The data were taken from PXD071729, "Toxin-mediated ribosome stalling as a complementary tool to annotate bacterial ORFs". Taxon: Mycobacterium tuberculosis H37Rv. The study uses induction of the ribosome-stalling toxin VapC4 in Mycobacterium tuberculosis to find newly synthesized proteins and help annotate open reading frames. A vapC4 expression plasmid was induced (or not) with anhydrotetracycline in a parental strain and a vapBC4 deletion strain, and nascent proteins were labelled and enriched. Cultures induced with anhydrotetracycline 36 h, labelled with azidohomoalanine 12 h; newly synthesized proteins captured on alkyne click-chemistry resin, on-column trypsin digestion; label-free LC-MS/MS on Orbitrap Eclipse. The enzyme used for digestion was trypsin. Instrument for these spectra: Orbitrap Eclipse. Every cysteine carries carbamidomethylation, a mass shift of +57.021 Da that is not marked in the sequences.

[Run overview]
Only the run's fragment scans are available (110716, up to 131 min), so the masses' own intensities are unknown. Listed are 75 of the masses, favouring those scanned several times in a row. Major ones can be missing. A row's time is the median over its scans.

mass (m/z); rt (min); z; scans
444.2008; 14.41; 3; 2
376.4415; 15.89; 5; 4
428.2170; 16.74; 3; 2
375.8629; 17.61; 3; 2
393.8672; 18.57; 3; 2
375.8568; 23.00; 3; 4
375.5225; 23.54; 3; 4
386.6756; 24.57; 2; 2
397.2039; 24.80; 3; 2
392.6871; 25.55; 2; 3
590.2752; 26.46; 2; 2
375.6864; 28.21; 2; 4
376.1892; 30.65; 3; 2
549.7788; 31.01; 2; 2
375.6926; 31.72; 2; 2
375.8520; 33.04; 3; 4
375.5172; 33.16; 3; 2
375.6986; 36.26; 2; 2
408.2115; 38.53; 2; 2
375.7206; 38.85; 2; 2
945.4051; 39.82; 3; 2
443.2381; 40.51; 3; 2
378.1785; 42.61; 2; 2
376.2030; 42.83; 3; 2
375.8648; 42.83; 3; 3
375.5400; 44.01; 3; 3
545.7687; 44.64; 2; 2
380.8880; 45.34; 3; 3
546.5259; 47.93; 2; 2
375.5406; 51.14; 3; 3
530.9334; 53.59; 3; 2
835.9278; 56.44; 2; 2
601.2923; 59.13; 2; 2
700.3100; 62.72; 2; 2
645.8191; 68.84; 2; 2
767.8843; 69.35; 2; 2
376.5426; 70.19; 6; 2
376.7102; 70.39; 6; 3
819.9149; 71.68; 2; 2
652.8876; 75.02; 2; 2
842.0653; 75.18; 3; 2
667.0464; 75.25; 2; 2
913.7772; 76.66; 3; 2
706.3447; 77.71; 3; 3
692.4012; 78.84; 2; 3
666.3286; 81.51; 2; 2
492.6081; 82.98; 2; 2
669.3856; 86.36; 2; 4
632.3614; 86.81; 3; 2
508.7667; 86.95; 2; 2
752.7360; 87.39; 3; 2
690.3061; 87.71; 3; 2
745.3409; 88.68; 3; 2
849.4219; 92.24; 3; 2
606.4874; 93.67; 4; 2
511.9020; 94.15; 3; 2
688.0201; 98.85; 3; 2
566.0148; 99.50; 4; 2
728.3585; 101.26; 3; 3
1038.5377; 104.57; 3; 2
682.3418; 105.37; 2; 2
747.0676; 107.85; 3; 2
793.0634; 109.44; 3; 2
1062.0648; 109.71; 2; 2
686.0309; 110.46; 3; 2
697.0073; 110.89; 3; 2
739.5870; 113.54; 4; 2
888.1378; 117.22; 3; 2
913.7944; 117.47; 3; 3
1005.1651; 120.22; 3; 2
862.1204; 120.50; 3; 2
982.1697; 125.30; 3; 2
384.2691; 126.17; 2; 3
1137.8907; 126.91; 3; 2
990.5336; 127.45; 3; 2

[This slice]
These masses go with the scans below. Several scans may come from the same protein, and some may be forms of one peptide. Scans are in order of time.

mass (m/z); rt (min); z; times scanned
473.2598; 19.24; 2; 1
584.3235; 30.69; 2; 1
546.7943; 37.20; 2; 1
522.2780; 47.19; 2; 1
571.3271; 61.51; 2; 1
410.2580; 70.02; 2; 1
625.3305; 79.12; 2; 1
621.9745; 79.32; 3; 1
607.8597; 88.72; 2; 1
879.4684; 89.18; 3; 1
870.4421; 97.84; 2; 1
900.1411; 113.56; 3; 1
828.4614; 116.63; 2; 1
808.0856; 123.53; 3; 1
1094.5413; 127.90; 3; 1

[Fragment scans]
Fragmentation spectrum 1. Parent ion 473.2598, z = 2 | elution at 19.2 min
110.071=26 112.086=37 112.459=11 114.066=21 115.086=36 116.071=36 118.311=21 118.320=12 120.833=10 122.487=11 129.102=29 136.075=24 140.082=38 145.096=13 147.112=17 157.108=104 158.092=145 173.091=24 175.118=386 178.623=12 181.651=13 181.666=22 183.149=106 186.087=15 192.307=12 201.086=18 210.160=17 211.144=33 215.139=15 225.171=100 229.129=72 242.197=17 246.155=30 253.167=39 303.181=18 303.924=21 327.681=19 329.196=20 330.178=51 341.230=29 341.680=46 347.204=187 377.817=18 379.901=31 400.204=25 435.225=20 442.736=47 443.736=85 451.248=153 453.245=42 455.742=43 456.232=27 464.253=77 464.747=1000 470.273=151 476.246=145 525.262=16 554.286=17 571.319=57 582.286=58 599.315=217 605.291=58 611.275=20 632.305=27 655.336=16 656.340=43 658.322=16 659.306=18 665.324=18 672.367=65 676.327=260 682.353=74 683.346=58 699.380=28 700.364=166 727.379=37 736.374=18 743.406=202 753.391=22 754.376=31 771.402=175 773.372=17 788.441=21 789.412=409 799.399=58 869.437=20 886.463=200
Suggested sequence: RIAEETAR - 0.99
Protein: Elongation factor Ts (tsf, P9WNM1)
Peaks accounted for: y1 175.118; y2 246.155; y3 347.204; y4 476.246; y5 605.291; y6 676.327; y7 789.412; b3 341.230; b4 470.273; b5 599.315; b6 700.364; b7 771.402; y1-H2O 157.108; y1-NH3 158.092; y2-NH3 229.129; y3-H2O 329.196; y3-NH3 330.178; y6-H2O 658.322; y6-NH3 659.306; b2-NH3 253.167; b4-NH3 453.245; b5-NH3 582.286; b6-H2O 682.353; b6-H2O²⁺ 341.680; b7-H2O 753.391; b7-NH3 754.376; a2 242.197; a5 571.319; a6 672.367; a7 743.406; parent-H2O²⁺ 464.253; parent-NH3²⁺ 464.747; TA-CO internal 145.096; TA internal 173.091; AE internal 201.086; imm R-NH3 112.086

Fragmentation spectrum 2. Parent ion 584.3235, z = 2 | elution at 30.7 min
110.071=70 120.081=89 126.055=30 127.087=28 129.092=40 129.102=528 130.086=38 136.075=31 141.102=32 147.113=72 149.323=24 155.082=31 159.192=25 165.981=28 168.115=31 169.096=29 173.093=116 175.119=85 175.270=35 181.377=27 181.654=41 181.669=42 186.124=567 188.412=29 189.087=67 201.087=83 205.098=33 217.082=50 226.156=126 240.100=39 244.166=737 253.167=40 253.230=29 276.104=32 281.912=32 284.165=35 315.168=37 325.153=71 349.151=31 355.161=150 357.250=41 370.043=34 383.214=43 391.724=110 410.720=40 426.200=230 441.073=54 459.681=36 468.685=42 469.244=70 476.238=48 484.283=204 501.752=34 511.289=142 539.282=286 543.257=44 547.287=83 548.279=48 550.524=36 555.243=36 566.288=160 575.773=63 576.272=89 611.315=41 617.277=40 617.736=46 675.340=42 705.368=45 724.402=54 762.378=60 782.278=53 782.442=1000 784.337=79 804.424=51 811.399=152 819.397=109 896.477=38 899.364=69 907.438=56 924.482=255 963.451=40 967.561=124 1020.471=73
Suggested sequence: AEGKPEQALPK - 0.98
Protein: Elongation factor Ts (tsf, P9WNM1)
Peaks accounted for: y1 147.113; y2 244.166; y3 357.250; y7 782.442; y7²⁺ 391.724; y9 967.561; y9²⁺ 484.283; b2 201.087; b8 811.399; b9 924.482; y1-H2O 129.102; y1-NH3 130.086; y2-H2O 226.156; y7-NH3²⁺ 383.214; b3-H2O 240.100; a2 173.093; EGK internal 315.168; PEQ internal 355.161; PEQA internal 426.200; PEQAL internal 539.282

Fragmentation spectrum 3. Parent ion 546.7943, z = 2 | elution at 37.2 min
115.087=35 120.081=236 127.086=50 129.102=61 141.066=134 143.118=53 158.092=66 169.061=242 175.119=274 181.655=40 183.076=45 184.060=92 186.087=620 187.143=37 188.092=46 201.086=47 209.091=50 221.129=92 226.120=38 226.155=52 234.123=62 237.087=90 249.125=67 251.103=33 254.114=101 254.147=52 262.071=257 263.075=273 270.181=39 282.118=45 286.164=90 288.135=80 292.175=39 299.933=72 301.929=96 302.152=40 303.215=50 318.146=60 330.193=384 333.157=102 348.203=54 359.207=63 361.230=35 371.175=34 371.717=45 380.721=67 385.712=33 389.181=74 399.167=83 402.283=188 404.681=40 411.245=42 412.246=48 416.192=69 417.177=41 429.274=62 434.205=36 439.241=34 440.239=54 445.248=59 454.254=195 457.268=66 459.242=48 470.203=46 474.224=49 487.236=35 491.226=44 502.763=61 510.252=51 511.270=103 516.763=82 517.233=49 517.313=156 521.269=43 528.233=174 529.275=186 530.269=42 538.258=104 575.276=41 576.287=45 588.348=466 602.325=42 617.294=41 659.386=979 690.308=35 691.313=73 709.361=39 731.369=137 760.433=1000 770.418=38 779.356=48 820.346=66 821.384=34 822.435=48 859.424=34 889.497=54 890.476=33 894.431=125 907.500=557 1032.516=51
Suggested sequence: ANFTAADVKR - 0.99
Protein: Elongation factor Ts (tsf, P9WNM1)
Peaks accounted for: y1 175.119; y2 303.215; y3 402.283; y4 517.313; y5 588.348; y6 659.386; y6²⁺ 330.193; y7 760.433; y7²⁺ 380.721; y8 907.500; y8²⁺ 454.254; y9²⁺ 511.270; b2 186.087; b3 333.157; b4 434.205; b6 576.287; b7 691.313; y5-NH3²⁺ 286.164; y7-H2O²⁺ 371.717; y8-H2O 889.497; y8-NH3 890.476; y8-H2O²⁺ 445.248; y9-NH3²⁺ 502.763; b2-NH3 169.061; b4-H2O 416.192; b4-NH3 417.177; b5-H2O 487.236; a2 158.092; FT-CO internal 221.129; FT internal 249.125; imm F 120.081

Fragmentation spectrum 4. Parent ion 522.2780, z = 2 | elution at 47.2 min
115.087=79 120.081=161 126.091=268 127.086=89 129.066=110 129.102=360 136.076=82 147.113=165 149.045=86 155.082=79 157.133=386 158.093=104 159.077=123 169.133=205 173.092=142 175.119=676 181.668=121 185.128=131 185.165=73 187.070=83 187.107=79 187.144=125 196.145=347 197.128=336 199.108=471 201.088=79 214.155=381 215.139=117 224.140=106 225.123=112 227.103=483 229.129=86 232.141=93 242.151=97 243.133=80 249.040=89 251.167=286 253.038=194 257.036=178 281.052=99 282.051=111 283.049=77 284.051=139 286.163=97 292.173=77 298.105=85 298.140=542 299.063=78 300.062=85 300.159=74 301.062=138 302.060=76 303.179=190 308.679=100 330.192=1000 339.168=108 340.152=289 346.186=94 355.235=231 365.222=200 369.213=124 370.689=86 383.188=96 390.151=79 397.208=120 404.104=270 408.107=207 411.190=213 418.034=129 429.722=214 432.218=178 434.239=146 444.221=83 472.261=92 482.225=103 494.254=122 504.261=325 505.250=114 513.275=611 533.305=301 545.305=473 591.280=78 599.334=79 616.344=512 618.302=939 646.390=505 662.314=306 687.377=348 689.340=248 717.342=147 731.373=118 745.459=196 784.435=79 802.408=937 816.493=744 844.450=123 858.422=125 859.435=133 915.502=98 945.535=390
Suggested sequence: QIDAALEAGR - 0.99
Protein: Uncharacterized NTE family protein Rv2565 (Rv2565, P9WIY7) (or a close relative)
Peaks accounted for: y1 175.119; y2 232.141; y3 303.179; y4 432.218; y5 545.305; y6 616.344; y6²⁺ 308.679; y7 687.377; y8 802.408; y9 915.502; b2 242.151; y1-NH3 158.093; y6-NH3²⁺ 300.159; b2-H2O 224.140; b2-NH3 225.123; b3-H2O 339.168; b3-NH3 340.152; b4-NH3 411.190; b5-NH3 482.225; a2 214.155; parent-H2O²⁺ 513.275
Likely co-fragmented peptide: PEAVIVSTAR, charge 2, m/z 521.80; its peaks: b2 227.103; b3 298.140; b4 397.208; y4 434.239; y5 533.305; y6 646.390; y7 745.459; y8 816.493; y9 945.535

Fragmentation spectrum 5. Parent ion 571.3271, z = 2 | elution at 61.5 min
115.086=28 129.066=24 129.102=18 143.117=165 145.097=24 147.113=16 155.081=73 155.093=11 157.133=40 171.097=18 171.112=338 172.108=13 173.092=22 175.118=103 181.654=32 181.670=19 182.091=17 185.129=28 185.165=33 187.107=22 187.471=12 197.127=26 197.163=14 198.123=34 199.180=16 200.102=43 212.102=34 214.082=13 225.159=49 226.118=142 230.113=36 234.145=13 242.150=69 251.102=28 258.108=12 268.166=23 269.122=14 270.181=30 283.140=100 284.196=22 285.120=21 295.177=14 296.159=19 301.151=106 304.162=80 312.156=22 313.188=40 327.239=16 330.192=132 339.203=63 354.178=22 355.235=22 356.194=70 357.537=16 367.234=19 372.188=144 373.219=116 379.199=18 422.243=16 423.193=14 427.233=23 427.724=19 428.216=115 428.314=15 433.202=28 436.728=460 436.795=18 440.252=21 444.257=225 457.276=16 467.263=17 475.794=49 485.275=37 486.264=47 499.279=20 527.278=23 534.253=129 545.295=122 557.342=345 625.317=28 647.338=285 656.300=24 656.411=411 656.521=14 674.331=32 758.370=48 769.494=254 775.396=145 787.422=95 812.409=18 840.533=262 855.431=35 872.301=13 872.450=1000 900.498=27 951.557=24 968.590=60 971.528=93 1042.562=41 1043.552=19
Suggested sequence: VAAIIEPDVSK - 0.90
Protein: Uncharacterized NTE family protein Rv2565 (Rv2565, P9WIY7) (or a close relative)
Peaks accounted for: y1 147.113; y2 234.145; y5 545.295; y6 674.331; y7 787.422; y8 900.498; y9 971.528; y10 1042.562; b2 171.112; b3 242.150; b4 355.235; y1-H2O 129.102; y5-H2O 527.278; a2 143.117; a4 327.239
Likely co-fragmented peptide: VAVPQLTEER, charge 2, m/z 571.31; its peaks: y1 175.118; b3 270.181; y2 304.162; b4 367.234; y3 433.202; y4 534.253; y5 647.338; y6 775.396; y7 872.450

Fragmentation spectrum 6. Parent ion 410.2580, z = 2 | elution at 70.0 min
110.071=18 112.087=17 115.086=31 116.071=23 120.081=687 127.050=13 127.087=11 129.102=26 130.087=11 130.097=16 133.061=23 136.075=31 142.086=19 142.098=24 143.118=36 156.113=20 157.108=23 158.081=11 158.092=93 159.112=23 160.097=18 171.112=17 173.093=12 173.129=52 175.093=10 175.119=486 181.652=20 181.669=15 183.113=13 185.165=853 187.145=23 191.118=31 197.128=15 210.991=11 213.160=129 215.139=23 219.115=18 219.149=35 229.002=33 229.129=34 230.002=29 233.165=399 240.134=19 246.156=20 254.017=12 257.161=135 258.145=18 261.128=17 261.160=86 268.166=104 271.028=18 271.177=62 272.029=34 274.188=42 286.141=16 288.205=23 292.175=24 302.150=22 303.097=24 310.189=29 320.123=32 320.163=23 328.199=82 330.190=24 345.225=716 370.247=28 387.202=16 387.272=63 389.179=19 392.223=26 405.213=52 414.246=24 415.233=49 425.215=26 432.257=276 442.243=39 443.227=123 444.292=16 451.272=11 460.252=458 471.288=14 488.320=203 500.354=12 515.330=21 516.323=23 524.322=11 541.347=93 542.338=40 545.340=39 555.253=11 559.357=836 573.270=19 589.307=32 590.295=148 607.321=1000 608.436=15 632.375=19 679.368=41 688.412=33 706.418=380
Suggested sequence: LFATIVR - 0.99
Protein: GCN5-related N-acetyltransferase (Rv0133, P96810)
Peaks accounted for: y1 175.119; y2 274.188; y3 387.272; y4 488.320; y5 559.357; b2 261.160; y1-H2O 157.108; y1-NH3 158.092; y2-NH3 257.161; y3-NH3 370.247; y5-H2O 541.347; y5-H2O²⁺ 271.177; y6-H2O 688.412; b4-H2O 415.233; a2 233.165; AT internal 173.093; IV-CO internal 185.165; TI-CO internal 187.145; FA-CO internal 191.118; TI-H2O internal 197.128; IV internal 213.160; TI internal 215.139; FA internal 219.115; FAT-H2O internal 302.150; FAT internal 320.163; imm R-NH3 112.087; imm F 120.081

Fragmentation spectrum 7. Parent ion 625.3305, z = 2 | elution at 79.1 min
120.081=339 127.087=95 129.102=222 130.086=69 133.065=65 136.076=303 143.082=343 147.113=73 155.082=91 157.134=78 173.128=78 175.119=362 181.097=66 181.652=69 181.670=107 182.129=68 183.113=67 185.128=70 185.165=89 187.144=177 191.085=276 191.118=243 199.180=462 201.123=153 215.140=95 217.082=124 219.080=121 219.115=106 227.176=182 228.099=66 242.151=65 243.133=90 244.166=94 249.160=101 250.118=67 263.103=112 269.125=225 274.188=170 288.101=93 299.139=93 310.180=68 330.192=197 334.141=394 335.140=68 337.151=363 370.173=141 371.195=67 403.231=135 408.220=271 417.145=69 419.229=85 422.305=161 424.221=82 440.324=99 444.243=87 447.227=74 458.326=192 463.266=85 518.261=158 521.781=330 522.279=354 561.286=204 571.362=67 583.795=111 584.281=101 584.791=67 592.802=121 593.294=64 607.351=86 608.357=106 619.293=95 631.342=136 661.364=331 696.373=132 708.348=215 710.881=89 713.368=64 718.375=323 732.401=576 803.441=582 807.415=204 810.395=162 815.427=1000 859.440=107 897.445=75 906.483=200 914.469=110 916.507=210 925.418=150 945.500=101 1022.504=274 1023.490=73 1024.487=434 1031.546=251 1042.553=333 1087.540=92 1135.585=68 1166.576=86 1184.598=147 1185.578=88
Suggested sequence: AFDLAASTANLR - 0.99
Protein: Uncharacterized NTE family protein Rv2565 (Rv2565, P9WIY7) (or a close relative)
Peaks accounted for: y1 175.119; y6 661.364; y7 732.401; y8 803.441; y10 1031.546; b2 219.115; b3 334.141; b4 447.227; b5 518.261; a2 191.118; a4 419.229; DLAA internal 371.195; imm F 120.081
Likely co-fragmented peptide: SMSELAAPGNTPSLDEVR, charge 3, m/z 625.30; its peaks: b2 219.080; y2 274.188; y3 403.231; y5 631.342; y6 718.375; y7 815.427; y10 1087.540; y11 1184.598

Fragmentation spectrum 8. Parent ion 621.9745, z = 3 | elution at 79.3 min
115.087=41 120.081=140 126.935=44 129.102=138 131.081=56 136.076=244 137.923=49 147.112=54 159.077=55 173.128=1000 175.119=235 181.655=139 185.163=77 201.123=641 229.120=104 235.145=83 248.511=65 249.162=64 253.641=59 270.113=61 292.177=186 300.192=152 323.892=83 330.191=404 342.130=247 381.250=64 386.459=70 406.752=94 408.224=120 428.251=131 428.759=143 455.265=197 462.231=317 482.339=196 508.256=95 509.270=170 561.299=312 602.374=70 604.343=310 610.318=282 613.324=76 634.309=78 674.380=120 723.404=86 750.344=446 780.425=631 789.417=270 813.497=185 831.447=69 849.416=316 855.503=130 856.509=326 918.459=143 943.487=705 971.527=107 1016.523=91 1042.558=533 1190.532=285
Suggested sequence: YLSRDDVPEDIVASER - 0.99
Protein: Elongation factor Ts (tsf, P9WNM1)
Peaks accounted for: y1 175.119; y4 462.231; y5 561.299; y6 674.380; y7 789.417; y8 918.459; y9²⁺ 508.256; b6 750.344; b7 849.416; b10 1190.532; a2 249.162; PED internal 342.130; imm Y 136.076

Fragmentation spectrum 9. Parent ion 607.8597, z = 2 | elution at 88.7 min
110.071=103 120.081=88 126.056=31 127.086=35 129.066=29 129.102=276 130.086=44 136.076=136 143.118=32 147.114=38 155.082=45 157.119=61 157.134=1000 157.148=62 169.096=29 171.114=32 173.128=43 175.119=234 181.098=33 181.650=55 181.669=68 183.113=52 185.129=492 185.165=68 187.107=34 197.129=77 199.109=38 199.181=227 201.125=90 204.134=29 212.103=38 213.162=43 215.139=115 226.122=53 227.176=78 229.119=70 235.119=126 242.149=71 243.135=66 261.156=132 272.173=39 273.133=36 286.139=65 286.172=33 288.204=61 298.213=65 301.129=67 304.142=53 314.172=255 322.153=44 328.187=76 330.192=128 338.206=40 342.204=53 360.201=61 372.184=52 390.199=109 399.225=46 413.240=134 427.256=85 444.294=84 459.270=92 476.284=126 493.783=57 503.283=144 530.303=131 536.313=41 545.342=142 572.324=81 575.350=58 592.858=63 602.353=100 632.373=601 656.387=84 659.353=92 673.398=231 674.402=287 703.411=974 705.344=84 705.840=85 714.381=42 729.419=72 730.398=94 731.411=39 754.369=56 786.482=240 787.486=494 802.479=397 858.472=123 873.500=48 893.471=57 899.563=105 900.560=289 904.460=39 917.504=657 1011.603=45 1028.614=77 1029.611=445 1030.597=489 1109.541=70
Suggested sequence: ALLDVAGVTVTR - 0.99
Protein: Elongation factor Ts (tsf, P9WNM1)
Peaks accounted for: y1 175.119; y4 476.284; y5 575.350; y6 632.373; y7 703.411; y8 802.479; y9 917.504; y10 1030.597; b2 185.129; b3 298.213; b4 413.240; a2 157.134; DVA internal 286.139; LDV internal 328.187; LLD internal 342.204; LDVA internal 399.225
Likely co-fragmented peptide: AIEILQTGVIR, charge 2, m/z 606.87; its peaks: y2 288.204; b3 314.172; b4 427.256; y4 444.294; y5 545.342; y6 673.398; y7 786.482; y8 899.563; y9 1028.614

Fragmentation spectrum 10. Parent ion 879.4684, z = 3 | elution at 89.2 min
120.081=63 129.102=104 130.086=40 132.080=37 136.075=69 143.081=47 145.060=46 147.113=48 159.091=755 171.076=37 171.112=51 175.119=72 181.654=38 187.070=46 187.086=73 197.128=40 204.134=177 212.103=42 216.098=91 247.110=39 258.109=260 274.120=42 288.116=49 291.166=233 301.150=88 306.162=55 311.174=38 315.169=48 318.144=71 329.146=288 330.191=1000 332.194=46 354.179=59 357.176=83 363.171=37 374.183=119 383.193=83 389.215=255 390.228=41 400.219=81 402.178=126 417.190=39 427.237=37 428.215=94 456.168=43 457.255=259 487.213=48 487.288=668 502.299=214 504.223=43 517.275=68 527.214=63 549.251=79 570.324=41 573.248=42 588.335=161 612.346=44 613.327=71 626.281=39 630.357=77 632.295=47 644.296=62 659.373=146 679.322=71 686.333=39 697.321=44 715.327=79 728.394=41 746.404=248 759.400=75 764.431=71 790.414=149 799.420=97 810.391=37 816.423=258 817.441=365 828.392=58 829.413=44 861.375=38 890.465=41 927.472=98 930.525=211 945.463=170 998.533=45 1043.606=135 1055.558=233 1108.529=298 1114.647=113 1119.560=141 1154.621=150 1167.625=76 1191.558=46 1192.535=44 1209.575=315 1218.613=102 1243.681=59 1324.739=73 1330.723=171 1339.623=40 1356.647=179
Suggested sequence: QIDAALEAGRMAARAALQAQ[Deamidated]PDLVR - 0.50
Protein: Uncharacterized NTE family protein Rv2565 (Rv2565, P9WIY7) (or a close relative), if the peptide is right
Peaks accounted for: y1 175.119; y4 502.299; y6 728.394; y7²⁺ 400.219; b3 357.176; b4 428.215; b16-NH3²⁺ 790.414

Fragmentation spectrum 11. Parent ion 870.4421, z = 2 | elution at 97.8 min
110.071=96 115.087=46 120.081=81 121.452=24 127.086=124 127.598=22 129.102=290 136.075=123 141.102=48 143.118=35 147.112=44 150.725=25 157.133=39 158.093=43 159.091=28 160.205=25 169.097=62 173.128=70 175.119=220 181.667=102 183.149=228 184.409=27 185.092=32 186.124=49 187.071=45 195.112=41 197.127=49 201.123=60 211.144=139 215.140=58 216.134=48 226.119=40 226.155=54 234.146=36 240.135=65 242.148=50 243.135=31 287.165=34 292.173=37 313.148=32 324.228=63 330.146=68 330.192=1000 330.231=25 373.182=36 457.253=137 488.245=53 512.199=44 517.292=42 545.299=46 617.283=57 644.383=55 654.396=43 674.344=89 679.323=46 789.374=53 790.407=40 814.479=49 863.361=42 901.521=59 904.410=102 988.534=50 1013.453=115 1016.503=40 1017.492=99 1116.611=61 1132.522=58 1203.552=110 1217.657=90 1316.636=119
Suggested sequence: NVPILADIDDEQLER - 0.99
Protein: Uncharacterized NTE family protein Rv2565 (Rv2565, P9WIY7) (or a close relative)
Peaks accounted for: y1 175.119; y4 545.299; y5 674.344; y6 789.374; y7 904.410; y8 1017.492; y9 1132.522; y10 1203.552; y11 1316.636; y1-NH3 158.093; a2 186.124

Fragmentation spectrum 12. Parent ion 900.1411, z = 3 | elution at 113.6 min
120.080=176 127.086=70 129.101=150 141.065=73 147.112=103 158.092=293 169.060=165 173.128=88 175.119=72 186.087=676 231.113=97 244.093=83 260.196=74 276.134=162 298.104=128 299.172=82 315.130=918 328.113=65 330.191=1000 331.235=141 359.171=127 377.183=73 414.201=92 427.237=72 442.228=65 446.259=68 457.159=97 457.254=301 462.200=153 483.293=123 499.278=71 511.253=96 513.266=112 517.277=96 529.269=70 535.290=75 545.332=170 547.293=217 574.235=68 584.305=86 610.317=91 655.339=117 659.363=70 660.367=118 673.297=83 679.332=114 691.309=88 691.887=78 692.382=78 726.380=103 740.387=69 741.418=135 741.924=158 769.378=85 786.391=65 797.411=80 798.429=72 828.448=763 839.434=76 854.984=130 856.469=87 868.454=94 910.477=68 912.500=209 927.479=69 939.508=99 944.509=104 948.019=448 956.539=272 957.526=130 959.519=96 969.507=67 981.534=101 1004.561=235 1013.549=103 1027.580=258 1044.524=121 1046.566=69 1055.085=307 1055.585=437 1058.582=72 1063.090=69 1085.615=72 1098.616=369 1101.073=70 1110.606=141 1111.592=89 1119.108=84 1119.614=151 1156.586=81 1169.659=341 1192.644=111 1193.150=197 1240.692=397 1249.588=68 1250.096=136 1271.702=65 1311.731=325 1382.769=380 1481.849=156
Suggested sequence: NAEFQTLADQVVAAAAAAKPADVDALK - 0.99
Protein: Elongation factor Ts (tsf, P9WNM1)
Peaks accounted for: y1 147.112; y2 260.196; y3 331.235; y4 446.259; y5 545.332; y6 660.367; y8 828.448; y9 956.539; y10 1027.580; y11 1098.616; y12 1169.659; y13 1240.692; y14 1311.731; y15 1382.769; y15²⁺ 691.887; y16 1481.849; y16²⁺ 741.418; y18²⁺ 854.984; y19²⁺ 912.500; y20²⁺ 948.019; y21²⁺ 1004.561; y22²⁺ 1055.085; y23²⁺ 1119.108; y24²⁺ 1192.644; b2 186.087; b3 315.130; b4 462.200; b6 691.309; y1-H2O 129.101; y9-NH3 939.508; y22-NH3²⁺ 1046.566; y23-NH3²⁺ 1110.606; b2-NH3 169.060; b3-NH3 298.104; b6-H2O 673.297; b7-H2O 786.391; b19-NH3²⁺ 927.479; a2 158.092; DQ internal 244.093; FQ internal 276.134; FQT-H2O internal 359.171; FQT internal 377.183; ADQV internal 414.201; DQVV internal 442.228; imm F 120.080; y16²⁺+i 741.924; y22²⁺+i 1055.585; y23²⁺+i 1119.614; y24²⁺+i 1193.150

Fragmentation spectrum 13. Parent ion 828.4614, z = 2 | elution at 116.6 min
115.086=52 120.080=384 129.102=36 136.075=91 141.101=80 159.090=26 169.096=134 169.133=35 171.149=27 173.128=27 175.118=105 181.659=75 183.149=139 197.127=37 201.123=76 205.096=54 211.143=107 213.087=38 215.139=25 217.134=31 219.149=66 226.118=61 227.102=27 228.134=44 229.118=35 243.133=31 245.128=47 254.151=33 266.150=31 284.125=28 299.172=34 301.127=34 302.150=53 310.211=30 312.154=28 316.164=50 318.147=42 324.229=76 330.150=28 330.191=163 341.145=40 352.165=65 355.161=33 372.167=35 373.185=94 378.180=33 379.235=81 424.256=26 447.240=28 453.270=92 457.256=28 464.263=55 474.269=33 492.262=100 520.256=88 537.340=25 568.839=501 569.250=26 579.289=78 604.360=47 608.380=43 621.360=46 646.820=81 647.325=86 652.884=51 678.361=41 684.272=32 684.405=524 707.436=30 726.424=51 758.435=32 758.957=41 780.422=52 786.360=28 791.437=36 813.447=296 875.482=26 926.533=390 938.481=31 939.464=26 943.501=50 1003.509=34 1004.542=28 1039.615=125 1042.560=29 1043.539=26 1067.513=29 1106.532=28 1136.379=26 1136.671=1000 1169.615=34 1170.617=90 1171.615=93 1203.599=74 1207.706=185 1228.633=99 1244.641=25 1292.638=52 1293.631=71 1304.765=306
Suggested sequence: FGFPAPLLEPLAVER - 0.99
Protein: 3 beta-hydroxysteroid dehydrogenase/Delta 5-->4-isomerase (Rv1106c, P9WQP7)
Peaks accounted for: y1 175.118; y4 474.269; y6 684.405; y7 813.447; y8 926.533; y9 1039.615; y10 1136.671; y10²⁺ 568.839; y11 1207.706; y11²⁺ 604.360; y12 1304.765; y12²⁺ 652.884; y13²⁺ 726.424; b2 205.096; b3 352.165; b5 520.256; a5 492.262; PA-CO internal 141.101; PA internal 169.096; PL-CO internal 183.149; VE-CO internal 201.123; PL internal 211.143; LE-CO internal 215.139; FP-CO internal 217.134; EP internal 227.102; VE internal 229.118; LE internal 243.133; FP internal 245.128; PAP internal 266.150; GFP internal 302.150; FPA internal 316.164; PLL internal 324.229; GFPA internal 373.185; PAPL internal 379.235; PLLE internal 453.270; PAPLLE internal 621.360; imm F 120.080

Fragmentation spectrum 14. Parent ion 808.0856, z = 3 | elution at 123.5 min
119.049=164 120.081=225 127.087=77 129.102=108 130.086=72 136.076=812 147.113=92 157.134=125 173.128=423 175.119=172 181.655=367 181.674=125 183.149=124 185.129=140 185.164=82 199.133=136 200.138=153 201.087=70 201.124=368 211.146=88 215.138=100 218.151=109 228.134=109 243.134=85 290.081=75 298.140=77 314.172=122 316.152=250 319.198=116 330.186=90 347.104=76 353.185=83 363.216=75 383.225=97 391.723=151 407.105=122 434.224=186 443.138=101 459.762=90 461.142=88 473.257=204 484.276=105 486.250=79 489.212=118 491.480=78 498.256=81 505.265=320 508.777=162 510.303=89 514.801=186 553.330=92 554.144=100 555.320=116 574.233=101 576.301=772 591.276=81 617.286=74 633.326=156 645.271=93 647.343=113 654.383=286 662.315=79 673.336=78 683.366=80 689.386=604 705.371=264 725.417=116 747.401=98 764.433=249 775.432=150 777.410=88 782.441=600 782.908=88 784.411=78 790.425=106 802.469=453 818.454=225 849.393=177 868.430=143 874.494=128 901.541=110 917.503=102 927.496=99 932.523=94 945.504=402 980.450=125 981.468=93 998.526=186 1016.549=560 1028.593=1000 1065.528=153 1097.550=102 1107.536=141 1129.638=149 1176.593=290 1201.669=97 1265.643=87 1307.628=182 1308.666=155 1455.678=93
Suggested sequence: IAAETFTDMLEATPLLQSAMLR - 0.90
Protein: Uncharacterized NTE family protein Rv2565 (Rv2565, P9WIY7) (or a close relative)
Peaks accounted for: y1 175.119; y6 705.371; y6²⁺ 353.185; y7 818.454; y9 1028.593; y9²⁺ 514.801; y10 1129.638; b2 185.129; b5 486.250; b6 633.326; b8 849.393; b9 980.450; y4-NH3 473.257; a2 157.134; imm F 120.081
Likely co-fragmented peptide: TPTIAAVAGYALGGGCELAM[Oxidation]MCDVLIAADTAK, charge 4, m/z 807.64; its peaks: y1 147.113; y2 218.151; y3 319.198; y4 434.224; b5 484.276; y5 505.265; y6 576.301; b7 654.383; y7 689.386; b8 725.417; b9 782.441; y8 802.469; y9 901.541; b10 945.504; y11 1176.593; y12 1307.628

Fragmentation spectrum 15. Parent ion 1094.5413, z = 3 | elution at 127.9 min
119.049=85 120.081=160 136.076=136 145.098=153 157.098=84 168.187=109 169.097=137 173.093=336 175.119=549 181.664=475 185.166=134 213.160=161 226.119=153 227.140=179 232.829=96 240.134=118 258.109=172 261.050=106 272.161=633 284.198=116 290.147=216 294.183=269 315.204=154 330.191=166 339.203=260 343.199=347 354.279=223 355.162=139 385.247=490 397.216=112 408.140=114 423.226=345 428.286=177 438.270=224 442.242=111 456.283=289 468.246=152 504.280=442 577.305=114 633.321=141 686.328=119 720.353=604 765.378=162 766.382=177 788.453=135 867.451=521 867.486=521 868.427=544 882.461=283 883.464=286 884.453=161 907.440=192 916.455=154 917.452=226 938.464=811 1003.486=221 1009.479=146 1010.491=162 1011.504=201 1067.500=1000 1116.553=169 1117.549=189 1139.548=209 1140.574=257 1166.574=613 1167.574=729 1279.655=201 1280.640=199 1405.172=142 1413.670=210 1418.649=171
Suggested sequence: TAVIAPPVETTSAVQEYDELVEAFSETLDR isolated at M+1 - 0.85; else TAVIAPPVETTSAVQ[Deamidated]EYDELVEAFSETLDR - 0.05
Deamidation and a 13C precursor both add about 1 Da.
Protein: Uncharacterized NTE family protein Rv2565 (Rv2565, P9WIY7) (or a close relative)
Peaks accounted for (top candidate): y1 175.119; y2 290.147; y4 504.280; y5 633.321; y6 720.353; y8 938.464; y9 1067.500; y10 1166.574; y11 1279.655; b2 173.093; b3 272.161; b4 385.247; b5 456.283; b5-H2O 438.270; a2 145.098; a5 428.286; AVI internal 284.198; PPV internal 294.183; EYD internal 408.140; PPVE internal 423.226; imm F 120.081; imm Y 136.076; y10+i 1167.574

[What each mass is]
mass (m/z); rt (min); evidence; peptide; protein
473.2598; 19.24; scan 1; RIAEETAR; tsf
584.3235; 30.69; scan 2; AEGKPEQALPK; tsf
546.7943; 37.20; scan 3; ANFTAADVKR; tsf
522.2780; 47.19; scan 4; QIDAALEAGR; Rv2565 (or a close relative)
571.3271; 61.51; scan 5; VAAIIEPDVSK; Rv2565 (or a close relative)
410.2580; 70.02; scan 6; LFATIVR; GCN5-related N-acetyltransferase (P96810)
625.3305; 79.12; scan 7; AFDLAASTANLR; Rv2565 (or a close relative)
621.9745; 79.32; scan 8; YLSRDDVPEDIVASER; tsf
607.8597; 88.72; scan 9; ALLDVAGVTVTR; tsf
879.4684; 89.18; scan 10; QIDAALEAGRMAARAALQAQ[Deamidated]PDLVR (only a guess); Rv2565 (or a close relative), if the peptide is right
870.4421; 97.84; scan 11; NVPILADIDDEQLER; Rv2565 (or a close relative)
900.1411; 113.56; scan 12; NAEFQTLADQVVAAAAAAKPADVDALK; tsf
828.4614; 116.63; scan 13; FGFPAPLLEPLAVER; Rv1106c
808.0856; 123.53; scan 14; IAAETFTDMLEATPLLQSAMLR; Rv2565 (or a close relative)
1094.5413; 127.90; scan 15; TAVIAPPVETTSAVQEYDELVEAFSETLDR isolated at M+1; Rv2565 (or a close relative)

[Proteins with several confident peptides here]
- Scans 1, 2, 3, 8, 9 and 12: 6 peptides of Elongation factor Ts (tsf, P9WNM1). These scans cover residues 2-11, 82-108, 187-221 and 251-262 of its 271 residues.
- Scans 4, 5, 7, 11, 14 and 15: 6 peptides of Uncharacterized NTE family protein Rv2565 (Rv2565, P9WIY7). These scans cover residues 21-35, 114-135, 183-212, 525-536, 541-551 and 559-568 of its 583 residues. Each could also come from a close relative. Scan 10 may belong here too.